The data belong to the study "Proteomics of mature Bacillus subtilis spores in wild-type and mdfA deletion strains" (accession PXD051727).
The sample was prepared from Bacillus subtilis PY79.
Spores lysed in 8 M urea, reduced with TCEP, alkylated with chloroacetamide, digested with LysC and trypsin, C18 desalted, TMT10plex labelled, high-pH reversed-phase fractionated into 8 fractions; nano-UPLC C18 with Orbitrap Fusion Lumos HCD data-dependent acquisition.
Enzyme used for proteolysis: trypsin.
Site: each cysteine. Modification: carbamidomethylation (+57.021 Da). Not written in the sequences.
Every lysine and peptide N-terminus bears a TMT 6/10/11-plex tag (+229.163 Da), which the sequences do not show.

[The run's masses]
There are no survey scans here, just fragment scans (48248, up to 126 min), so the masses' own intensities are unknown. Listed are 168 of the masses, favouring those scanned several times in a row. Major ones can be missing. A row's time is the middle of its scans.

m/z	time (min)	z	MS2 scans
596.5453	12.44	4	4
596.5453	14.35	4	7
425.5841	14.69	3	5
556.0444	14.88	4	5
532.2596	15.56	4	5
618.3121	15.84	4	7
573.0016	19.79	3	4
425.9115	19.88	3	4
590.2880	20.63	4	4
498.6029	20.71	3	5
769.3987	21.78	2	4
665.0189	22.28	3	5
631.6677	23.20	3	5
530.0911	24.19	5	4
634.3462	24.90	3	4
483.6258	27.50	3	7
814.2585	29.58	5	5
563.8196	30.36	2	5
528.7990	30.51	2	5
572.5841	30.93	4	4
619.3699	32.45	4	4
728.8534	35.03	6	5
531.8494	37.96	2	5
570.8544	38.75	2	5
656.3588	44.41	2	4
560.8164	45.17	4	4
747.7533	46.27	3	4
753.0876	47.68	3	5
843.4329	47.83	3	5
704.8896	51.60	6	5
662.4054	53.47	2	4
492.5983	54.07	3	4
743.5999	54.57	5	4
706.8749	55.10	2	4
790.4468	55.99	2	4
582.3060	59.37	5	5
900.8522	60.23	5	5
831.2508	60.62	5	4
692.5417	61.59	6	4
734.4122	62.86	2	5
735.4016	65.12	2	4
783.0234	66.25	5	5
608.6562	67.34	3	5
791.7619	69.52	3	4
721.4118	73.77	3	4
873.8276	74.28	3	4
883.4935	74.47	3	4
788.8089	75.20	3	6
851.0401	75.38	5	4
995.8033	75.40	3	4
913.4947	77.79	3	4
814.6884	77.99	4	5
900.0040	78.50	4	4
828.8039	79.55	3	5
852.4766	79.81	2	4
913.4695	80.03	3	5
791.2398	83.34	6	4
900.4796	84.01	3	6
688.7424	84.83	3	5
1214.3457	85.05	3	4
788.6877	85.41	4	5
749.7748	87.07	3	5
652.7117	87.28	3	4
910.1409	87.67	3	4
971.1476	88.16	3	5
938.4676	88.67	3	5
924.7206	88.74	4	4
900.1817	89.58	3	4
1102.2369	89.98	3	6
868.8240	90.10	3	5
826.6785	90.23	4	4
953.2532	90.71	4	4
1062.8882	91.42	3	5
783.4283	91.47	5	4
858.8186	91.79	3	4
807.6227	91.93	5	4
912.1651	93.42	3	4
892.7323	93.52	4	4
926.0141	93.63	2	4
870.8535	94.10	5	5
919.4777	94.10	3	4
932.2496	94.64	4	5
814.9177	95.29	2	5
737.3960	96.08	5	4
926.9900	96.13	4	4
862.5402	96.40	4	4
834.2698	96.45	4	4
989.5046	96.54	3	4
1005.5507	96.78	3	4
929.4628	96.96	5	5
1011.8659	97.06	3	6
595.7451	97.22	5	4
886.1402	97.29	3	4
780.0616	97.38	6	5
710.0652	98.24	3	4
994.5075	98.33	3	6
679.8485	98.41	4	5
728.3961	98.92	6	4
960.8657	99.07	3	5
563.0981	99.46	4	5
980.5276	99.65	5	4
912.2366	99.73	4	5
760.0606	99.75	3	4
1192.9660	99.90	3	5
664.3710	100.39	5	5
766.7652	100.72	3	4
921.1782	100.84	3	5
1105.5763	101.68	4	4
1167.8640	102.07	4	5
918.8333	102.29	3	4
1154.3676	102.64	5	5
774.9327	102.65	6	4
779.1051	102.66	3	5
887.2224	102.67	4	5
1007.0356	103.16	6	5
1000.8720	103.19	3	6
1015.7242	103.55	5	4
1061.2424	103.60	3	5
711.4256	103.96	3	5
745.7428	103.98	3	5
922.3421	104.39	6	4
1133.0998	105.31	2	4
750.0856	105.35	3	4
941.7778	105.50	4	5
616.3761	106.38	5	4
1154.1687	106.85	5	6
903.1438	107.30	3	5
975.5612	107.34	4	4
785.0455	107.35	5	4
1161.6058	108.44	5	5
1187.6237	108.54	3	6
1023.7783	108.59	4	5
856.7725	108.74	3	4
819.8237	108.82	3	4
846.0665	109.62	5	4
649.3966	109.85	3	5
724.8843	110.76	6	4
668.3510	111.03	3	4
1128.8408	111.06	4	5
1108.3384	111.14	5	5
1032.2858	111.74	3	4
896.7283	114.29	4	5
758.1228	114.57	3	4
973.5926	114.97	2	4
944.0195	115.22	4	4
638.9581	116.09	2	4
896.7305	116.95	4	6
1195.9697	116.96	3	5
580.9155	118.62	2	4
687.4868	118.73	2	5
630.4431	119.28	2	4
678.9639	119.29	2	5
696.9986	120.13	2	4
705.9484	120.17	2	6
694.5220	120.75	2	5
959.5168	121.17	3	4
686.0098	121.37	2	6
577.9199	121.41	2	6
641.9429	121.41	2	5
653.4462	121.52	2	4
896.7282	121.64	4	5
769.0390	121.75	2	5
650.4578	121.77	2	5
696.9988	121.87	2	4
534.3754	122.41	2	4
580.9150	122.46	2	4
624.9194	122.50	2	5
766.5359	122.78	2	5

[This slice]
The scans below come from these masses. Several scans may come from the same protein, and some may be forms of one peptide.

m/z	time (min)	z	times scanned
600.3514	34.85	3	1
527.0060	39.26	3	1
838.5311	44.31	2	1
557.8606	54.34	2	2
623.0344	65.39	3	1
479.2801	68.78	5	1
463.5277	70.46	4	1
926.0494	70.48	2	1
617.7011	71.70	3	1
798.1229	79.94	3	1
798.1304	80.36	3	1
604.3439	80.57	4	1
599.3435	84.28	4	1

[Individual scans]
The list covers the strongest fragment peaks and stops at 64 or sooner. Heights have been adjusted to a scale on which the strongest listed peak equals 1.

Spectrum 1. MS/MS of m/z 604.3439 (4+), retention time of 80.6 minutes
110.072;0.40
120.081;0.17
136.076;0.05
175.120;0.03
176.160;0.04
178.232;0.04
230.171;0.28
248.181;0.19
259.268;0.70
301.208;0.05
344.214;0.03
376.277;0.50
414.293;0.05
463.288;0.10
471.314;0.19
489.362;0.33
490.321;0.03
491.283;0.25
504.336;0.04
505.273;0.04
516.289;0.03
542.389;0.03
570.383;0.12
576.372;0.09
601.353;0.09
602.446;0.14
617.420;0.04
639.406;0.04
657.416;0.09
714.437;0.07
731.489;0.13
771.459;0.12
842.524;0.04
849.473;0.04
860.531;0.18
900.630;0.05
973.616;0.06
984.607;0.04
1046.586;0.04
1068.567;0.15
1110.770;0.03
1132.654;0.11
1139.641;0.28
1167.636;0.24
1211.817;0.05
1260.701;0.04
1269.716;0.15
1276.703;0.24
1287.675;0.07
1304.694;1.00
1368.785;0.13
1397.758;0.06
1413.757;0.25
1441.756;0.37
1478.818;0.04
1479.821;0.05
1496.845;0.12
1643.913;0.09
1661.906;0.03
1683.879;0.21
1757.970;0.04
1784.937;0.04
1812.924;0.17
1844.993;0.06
Peaks accounted for: no assignments
Best match: no peptide assigned

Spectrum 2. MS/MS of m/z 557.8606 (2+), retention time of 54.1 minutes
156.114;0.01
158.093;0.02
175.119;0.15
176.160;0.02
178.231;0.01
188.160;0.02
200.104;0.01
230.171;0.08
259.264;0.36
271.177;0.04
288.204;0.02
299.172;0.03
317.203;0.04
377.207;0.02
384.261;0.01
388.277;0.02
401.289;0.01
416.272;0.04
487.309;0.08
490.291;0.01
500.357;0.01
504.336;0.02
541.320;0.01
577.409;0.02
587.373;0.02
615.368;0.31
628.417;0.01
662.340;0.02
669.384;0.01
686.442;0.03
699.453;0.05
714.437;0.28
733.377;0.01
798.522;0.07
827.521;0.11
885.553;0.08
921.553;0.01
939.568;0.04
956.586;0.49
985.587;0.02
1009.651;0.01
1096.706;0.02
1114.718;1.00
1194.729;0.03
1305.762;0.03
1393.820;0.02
Peaks accounted for: {"y1": 175.119, "y2": 288.204, "y3": 401.289, "y4": 500.357, "y5": 628.417, "y6": 699.453, "y7": 798.522, "b1": 317.203, "b2": 416.272, "b3": 487.309, "b4": 615.368, "b5": 714.437, "b6": 827.521, "y1-NH3": 158.093, "y2-NH3": 271.177, "y3-NH3": 384.261, "a2": 388.277, "a4": 587.373, "a5": 686.442, "p": 1114.718, "int(VAQ)": 299.172, "whole tag": 230.171}
Best match: SVAQVILR (0.99)

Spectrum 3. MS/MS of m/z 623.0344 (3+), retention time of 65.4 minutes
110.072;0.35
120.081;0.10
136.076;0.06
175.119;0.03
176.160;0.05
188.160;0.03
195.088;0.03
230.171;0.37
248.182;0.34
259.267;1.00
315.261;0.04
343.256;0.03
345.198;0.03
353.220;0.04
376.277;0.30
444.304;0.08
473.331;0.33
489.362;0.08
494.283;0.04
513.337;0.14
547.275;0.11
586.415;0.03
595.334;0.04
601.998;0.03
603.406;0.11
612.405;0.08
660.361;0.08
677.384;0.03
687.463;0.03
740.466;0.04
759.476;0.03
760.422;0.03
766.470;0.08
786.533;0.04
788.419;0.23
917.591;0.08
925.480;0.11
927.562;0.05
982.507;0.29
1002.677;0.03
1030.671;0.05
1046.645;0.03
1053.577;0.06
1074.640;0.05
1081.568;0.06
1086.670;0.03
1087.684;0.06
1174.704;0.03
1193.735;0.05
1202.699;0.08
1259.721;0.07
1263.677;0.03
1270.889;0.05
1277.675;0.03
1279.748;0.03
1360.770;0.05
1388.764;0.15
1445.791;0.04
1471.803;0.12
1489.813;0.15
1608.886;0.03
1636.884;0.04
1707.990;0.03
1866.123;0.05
Peaks accounted for: {"y1": 376.277, "y2": 473.331, "y3": 586.415, "y4": 687.463, "y5": 786.533, "b2": 547.275, "b3": 660.361, "b4": 788.419, "b5": 925.480, "b6": 982.507, "b7": 1081.568, "b9-H2O": 1263.677, "a4": 760.422, "a7": 1053.577, "imm H": 110.072, "whole tag": 230.171}
Best match: W(ox)DLQHGVVTIPK (0.75); else something else (0.25)

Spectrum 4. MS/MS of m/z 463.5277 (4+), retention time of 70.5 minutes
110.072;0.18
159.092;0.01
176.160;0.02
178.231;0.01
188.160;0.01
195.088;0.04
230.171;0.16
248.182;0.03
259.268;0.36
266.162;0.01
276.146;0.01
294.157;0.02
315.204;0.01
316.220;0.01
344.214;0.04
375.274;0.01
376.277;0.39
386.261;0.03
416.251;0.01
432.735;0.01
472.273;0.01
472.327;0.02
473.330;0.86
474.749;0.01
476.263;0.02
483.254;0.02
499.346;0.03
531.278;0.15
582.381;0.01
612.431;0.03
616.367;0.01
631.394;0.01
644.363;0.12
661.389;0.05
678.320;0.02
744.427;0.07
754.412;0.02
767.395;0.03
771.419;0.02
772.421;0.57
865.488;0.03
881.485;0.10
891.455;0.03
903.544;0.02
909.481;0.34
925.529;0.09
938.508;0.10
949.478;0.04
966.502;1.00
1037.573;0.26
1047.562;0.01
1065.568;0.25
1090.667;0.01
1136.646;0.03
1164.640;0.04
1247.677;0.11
Peaks accounted for: {"y1": 376.277, "y2": 473.330, "b1": 416.251, "b2": 531.278, "b3": 644.363, "b4": 772.421, "b5": 909.481, "b6": 966.502, "b7": 1065.568, "b8": 1164.640, "b4-H2O": 754.412, "b6-NH3": 949.478, "b6-H2O(2+)": 474.749, "b7-H2O": 1047.562, "b9-H2O": 1247.677, "a3": 616.367, "a4": 744.427, "a5": 881.485, "a6": 938.508, "a7": 1037.573, "a8": 1136.646, "int(HG)": 195.088, "int(HGV)": 294.157, "imm H": 110.072, "imm W": 159.092, "whole tag": 230.171}
Best match: WDLQHGVVTIPK (0.99)

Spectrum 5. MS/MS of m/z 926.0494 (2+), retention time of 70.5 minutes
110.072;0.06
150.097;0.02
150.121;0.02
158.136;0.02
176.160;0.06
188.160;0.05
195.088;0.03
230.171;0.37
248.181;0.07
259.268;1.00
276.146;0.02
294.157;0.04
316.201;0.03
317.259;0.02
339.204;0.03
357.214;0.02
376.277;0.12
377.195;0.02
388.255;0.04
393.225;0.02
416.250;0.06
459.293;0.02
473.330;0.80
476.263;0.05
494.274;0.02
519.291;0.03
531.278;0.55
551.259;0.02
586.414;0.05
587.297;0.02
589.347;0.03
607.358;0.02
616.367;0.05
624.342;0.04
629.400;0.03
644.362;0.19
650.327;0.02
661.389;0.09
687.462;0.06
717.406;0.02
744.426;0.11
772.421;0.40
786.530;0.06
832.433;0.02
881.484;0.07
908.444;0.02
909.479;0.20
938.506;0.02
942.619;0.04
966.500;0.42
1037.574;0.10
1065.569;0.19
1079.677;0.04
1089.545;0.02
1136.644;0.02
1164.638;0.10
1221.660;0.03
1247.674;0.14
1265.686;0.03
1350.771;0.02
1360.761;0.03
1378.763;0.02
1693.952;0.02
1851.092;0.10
Same neutral mass as scan 4, in a different charge state and at about the same time. Recurring here: that scan's b3, b4, b5, b6, b7, b8, y1 and y2.
Peaks accounted for: {"y1": 376.277, "y2": 473.330, "y3": 586.414, "y4": 687.462, "y5": 786.530, "y7": 942.619, "y8": 1079.677, "b1": 416.250, "b2": 531.278, "b3": 644.362, "b4": 772.421, "b5": 909.479, "b6": 966.500, "b7": 1065.569, "b8": 1164.638, "b9": 1265.686, "b10": 1378.763, "b9-H2O": 1247.674, "b9-H2O(2+)": 624.342, "b10-H2O": 1360.761, "a1": 388.255, "a3": 616.367, "a4": 744.426, "a5": 881.484, "a6": 938.506, "a7": 1037.574, "a8": 1136.644, "a10": 1350.771, "p": 1851.092, "int(HG)": 195.088, "int(HGV)": 294.157, "int(GVVT)": 357.214, "int(HGVV)": 393.225, "imm H": 110.072, "whole tag": 230.171}
Best match: WDLQHGVVTIPK (0.99)

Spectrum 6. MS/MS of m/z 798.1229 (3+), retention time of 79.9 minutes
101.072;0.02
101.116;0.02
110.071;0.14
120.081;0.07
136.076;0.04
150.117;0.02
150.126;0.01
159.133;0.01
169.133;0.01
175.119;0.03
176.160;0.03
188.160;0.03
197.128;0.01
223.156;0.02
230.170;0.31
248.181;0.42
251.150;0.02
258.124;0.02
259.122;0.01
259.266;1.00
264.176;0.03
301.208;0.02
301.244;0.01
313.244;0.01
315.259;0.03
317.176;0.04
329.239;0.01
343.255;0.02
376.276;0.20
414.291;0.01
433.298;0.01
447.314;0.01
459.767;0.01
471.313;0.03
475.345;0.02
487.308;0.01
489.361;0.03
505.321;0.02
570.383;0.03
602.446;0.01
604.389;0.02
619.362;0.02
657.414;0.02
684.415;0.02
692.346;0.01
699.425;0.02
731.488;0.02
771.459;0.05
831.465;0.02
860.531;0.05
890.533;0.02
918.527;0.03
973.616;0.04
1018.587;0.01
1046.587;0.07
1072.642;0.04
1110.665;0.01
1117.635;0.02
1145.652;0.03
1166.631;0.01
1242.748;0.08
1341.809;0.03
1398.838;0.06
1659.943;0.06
Peaks accounted for: {"y1": 376.276, "y2": 489.361, "y3": 602.446, "y4": 731.488, "y5": 860.531, "y6": 973.616, "y6(2+)": 487.308, "y7": 1110.665, "b1": 301.208, "b2": 414.291, "b3": 471.313, "b4": 570.383, "b5": 657.414, "b6": 771.459, "b7": 918.527, "b8": 1046.587, "b9": 1145.652, "a7": 890.533, "a8": 1018.587, "imm Q": 101.072, "imm H": 110.071, "imm F": 120.081, "whole tag": 230.170}
Best match: AIGVSNFQVHHLEELLK (0.90)

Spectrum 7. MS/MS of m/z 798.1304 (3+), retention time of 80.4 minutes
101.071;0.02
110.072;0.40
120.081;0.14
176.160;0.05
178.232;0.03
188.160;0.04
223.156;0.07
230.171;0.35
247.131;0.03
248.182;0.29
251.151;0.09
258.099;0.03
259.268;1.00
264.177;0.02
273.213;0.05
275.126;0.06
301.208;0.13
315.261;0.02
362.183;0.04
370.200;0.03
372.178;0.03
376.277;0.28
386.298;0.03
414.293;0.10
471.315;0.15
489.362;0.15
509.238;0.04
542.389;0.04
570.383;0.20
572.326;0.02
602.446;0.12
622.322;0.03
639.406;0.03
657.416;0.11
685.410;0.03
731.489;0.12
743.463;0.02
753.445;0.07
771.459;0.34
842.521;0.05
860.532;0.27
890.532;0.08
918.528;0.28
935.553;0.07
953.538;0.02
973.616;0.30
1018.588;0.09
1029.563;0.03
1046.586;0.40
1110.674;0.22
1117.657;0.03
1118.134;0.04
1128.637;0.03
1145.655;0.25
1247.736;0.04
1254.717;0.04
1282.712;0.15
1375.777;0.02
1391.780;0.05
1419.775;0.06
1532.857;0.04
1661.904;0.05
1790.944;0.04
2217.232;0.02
The same precursor as scan 6 and at about the same time. The peaks in common include scan 6's b9, y1, y2, y3, y4, y5, y6 and y7.
Peaks accounted for: {"y1": 376.277, "y2": 489.362, "y3": 602.446, "y4": 731.489, "y5": 860.532, "y6": 973.616, "y7": 1110.674, "y8": 1247.736, "b1": 301.208, "b2": 414.293, "b3": 471.315, "b4": 570.383, "b5": 657.416, "b6": 771.459, "b7": 918.528, "b8": 1046.586, "b9": 1145.655, "b10": 1282.712, "b11": 1419.775, "b12": 1532.857, "b13": 1661.904, "b14": 1790.944, "y5-H2O": 842.521, "b5-H2O": 639.406, "b6-H2O": 753.445, "b8-NH3": 1029.563, "b9-NH3": 1128.637, "a1": 273.213, "a2": 386.298, "a4": 542.389, "a6": 743.463, "a7": 890.532, "a8": 1018.588, "a9": 1117.657, "a10": 1254.717, "a11": 1391.780, "int(HL-CO)": 223.156, "int(HH-CO)": 247.131, "int(HL)": 251.151, "int(HH)": 275.126, "int(LEE)": 372.178, "int(HLEE)": 509.238, "imm Q": 101.071, "imm H": 110.072, "imm F": 120.081, "whole tag": 230.171}
Best match: AIGVSNFQVHHLEELLK (0.99)

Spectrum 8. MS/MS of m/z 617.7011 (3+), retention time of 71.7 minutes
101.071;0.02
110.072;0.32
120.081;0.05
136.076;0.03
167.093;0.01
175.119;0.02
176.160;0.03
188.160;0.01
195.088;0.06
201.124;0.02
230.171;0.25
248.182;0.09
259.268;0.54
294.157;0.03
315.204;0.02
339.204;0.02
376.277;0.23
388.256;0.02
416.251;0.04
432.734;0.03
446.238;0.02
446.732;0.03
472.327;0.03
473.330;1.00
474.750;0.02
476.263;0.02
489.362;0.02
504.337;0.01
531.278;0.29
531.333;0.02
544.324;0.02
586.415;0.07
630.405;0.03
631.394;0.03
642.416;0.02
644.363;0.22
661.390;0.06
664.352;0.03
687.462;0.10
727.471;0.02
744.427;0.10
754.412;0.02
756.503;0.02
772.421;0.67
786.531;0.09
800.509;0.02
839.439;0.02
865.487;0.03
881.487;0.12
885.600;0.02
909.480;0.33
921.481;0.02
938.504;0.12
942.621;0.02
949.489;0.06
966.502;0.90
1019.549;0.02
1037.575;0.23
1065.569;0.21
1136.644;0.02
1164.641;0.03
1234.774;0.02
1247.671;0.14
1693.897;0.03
The same neutral mass as scan 4, at another charge. Recurring here: scan 4's b3, b4, b5, b6, b7, b8, y1 and y2.
Peaks accounted for: {"y1": 376.277, "y2": 473.330, "y3": 586.415, "y4": 687.462, "y5": 786.531, "y6": 885.600, "y7": 942.621, "b1": 416.251, "b2": 531.278, "b3": 644.363, "b4": 772.421, "b5": 909.480, "b6": 966.502, "b7": 1065.569, "b8": 1164.641, "y8-H2O(2+)": 531.333, "b4-H2O": 754.412, "b5-H2O(2+)": 446.238, "b5-NH3(2+)": 446.732, "b6-H2O(2+)": 474.750, "b9-H2O": 1247.671, "a1": 388.256, "a4": 744.427, "a5": 881.487, "a6": 938.504, "a7": 1037.575, "a8": 1136.644, "int(HG-CO)": 167.093, "int(HG)": 195.088, "int(VT)": 201.124, "int(HGV)": 294.157, "imm Q": 101.071, "imm H": 110.072, "whole tag": 230.171}
Best match: WDLQHGVVTIPK (0.99)

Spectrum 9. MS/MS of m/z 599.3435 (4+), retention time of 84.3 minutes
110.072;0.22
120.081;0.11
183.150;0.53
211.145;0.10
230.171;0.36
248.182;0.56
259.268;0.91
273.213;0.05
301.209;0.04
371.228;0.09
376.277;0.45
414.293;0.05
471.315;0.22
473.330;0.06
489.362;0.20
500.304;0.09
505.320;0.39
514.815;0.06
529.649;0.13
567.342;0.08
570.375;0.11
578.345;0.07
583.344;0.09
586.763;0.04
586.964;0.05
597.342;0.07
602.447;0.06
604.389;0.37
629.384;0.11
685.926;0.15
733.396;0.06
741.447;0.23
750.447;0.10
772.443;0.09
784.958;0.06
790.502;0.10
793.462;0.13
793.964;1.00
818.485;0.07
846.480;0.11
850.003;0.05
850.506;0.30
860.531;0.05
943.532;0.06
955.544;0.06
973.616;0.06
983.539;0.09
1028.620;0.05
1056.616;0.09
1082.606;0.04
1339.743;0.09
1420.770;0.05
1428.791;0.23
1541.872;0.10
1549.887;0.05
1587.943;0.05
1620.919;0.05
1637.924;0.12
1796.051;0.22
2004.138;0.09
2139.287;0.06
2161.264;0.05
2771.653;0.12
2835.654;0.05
Peaks accounted for: {"y1": 376.277, "y2": 489.362, "y3": 602.447, "y5": 860.531, "y6": 973.616, "b1": 301.209, "b2": 414.293, "b3": 471.315, "b6": 772.443, "b11": 1420.770, "a1": 273.213, "imm H": 110.072, "imm F": 120.081, "whole tag": 230.171}
Best match: AIGVSN(deam)FQVHHLEELLK isolated at M+1 (0.80); else AIGVSN(deam)FQ(deam)VHHLEELLK (0.05)

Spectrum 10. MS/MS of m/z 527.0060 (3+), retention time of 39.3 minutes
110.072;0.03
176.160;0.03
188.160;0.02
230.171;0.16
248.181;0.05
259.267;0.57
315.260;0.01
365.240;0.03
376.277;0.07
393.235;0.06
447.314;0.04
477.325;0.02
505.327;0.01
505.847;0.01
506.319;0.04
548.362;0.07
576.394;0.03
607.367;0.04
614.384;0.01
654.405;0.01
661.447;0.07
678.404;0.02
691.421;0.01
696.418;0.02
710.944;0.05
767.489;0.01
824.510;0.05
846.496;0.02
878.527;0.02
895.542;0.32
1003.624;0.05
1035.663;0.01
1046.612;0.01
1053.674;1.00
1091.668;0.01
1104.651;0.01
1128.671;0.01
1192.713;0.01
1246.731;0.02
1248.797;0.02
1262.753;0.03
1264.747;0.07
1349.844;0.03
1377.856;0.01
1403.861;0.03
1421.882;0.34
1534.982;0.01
Peaks accounted for: {"y1": 376.277, "y3": 576.394, "y4": 691.421, "y7": 1248.797, "b5": 1003.624, "whole tag": 230.171}
Best match: TSLKDTVK (0.85); else something else (0.15)

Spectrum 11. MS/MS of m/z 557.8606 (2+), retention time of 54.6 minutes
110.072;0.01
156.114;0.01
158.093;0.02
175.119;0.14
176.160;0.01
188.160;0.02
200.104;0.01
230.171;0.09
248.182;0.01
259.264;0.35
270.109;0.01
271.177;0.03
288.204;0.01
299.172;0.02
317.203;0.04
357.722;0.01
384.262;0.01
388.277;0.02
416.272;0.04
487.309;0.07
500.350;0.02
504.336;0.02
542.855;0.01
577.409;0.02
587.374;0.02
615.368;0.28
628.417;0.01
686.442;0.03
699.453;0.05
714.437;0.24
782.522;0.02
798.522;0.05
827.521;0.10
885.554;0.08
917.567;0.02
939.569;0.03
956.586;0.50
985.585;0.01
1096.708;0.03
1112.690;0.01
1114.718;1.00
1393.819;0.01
The same precursor as scan 2. Shared peaks include scan 2's b4, b5, b6, y1, y2, y5, y6 and y7.
Peaks accounted for: {"y1": 175.119, "y2": 288.204, "y5": 628.417, "y6": 699.453, "y7": 798.522, "b1": 317.203, "b2": 416.272, "b3": 487.309, "b4": 615.368, "b5": 714.437, "b6": 827.521, "y1-NH3": 158.093, "y2-NH3": 271.177, "y3-NH3": 384.262, "a2": 388.277, "a4": 587.374, "a5": 686.442, "p": 1114.718, "int(VAQ)": 299.172, "whole tag": 230.171}
Best match: SVAQVILR (0.99)

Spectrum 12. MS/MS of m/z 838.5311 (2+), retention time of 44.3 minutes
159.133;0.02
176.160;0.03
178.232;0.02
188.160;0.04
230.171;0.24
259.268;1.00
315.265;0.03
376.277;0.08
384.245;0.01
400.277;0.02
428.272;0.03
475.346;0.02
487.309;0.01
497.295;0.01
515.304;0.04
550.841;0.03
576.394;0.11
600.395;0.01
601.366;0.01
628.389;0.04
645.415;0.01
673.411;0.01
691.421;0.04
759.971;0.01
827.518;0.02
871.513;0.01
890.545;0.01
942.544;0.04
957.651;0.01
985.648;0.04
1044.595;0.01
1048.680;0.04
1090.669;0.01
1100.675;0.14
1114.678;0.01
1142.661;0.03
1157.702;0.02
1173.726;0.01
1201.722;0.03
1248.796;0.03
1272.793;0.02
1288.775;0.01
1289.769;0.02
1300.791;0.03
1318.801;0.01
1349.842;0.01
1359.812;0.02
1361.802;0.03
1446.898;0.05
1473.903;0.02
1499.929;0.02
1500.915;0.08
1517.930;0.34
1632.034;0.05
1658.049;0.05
Relative to scan 10, the neutral mass is about 97.05 Da heavier. Shared peaks include scan 10's y1, y3, y4 and y7. Shifted by that mass: that scan's b5 to 1100.675 (b6 here).
Peaks accounted for: {"y1": 376.277, "y2": 475.346, "y3": 576.394, "y4": 691.421, "y5": 1048.680, "y7": 1248.796, "y8": 1349.842, "b2": 428.272, "b3": 515.304, "b4": 628.389, "b5": 985.648, "b6": 1100.675, "b6(2+)": 550.841, "b7": 1201.722, "b7(2+)": 601.366, "b8": 1300.791, "y4-H2O": 673.411, "b3-H2O": 497.295, "a2": 400.277, "a3": 487.309, "a4": 600.395, "a5": 957.651, "a7": 1173.726, "a8": 1272.793, "whole tag": 230.171}
Best match: PTSLKDTVK (0.99)

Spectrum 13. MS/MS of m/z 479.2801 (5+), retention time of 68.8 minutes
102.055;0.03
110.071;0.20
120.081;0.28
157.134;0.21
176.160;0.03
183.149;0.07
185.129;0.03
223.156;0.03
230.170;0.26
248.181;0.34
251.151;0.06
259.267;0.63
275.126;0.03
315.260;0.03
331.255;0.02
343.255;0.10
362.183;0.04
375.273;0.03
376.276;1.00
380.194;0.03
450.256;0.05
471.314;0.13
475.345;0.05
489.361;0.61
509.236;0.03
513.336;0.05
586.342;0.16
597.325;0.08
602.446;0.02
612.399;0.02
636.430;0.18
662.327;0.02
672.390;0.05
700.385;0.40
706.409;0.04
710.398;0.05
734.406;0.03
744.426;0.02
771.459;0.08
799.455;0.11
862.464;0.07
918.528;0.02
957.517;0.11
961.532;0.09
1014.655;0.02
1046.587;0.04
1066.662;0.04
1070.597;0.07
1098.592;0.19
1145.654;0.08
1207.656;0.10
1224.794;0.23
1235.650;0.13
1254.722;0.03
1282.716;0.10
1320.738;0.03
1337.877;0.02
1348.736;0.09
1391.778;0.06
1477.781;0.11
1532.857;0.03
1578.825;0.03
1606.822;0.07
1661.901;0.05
The same neutral mass as scan 7, in a different charge state, but 12 min earlier. The peaks in common include scan 7's b8, b9, b10, b12, b13, y1, y2 and y3.
Peaks accounted for: {"y1": 376.276, "y2": 489.361, "y3": 602.446, "b3": 471.314, "b6": 771.459, "b7": 918.528, "b8": 1046.587, "b9": 1145.654, "b10": 1282.716, "b12": 1532.857, "b13": 1661.901, "a10": 1254.722, "int(HLE-H2O)": 362.183, "int(HLE)": 380.194, "int(HLEE)": 509.236, "imm E": 102.055, "imm H": 110.071, "imm F": 120.081, "whole tag": 230.170}
Best match: AIGVSNFQVHHLEELLK (0.98)

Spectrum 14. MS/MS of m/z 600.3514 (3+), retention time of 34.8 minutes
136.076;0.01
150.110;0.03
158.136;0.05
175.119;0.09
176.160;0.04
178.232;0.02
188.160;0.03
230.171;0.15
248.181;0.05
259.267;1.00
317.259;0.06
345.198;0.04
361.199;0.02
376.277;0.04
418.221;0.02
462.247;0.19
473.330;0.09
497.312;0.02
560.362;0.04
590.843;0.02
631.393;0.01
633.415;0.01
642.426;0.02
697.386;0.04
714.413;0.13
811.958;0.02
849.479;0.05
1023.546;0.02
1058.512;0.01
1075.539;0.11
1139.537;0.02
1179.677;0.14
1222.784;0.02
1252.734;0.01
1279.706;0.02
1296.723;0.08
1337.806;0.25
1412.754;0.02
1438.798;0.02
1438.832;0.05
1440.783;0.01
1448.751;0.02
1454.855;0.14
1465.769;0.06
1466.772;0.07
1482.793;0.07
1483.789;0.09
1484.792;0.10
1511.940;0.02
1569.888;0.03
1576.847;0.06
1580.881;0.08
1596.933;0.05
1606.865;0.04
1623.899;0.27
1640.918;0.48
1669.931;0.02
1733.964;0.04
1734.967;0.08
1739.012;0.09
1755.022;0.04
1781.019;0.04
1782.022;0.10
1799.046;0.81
Peaks accounted for: {"y1": 175.119, "y2": 361.199, "y3": 462.247, "y7": 1454.855, "b1": 345.198, "b4": 1222.784, "b5": 1337.806, "p": 1799.046, "imm Y": 136.076, "whole tag": 230.171}
Best match: DKYKDTWR (0.90)

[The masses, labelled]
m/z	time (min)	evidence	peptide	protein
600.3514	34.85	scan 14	DKYKDTWR	yvgN
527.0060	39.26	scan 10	TSLKDTVK	yvgN
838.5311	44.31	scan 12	PTSLKDTVK	yvgN
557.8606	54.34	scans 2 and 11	SVAQVILR	yvgN
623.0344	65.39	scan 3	W(ox)DLQHGVVTIPK (uncertain)	yvgN, if the peptide is right
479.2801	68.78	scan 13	AIGVSNFQVHHLEELLK	yvgN
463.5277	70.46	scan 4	WDLQHGVVTIPK	yvgN
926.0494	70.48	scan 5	WDLQHGVVTIPK	yvgN
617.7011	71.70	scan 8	WDLQHGVVTIPK	yvgN
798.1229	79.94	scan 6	AIGVSNFQVHHLEELLK	yvgN
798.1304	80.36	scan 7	AIGVSNFQVHHLEELLK	yvgN
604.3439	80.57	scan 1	unknown	-
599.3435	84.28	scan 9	AIGVSN(deam)FQVHHLEELLK isolated at M+1 (uncertain)	yvgN

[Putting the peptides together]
- Scans 2, 4, 5, 6, 7, 8, 9, 10, 11, 12, 13 and 14: 6 peptides of Glyoxal reductase (yvgN, O32210). These scans cover residues 2-10, 117-124, 137-153 and 213-232 of its 276 residues. Scan 3 may belong here too.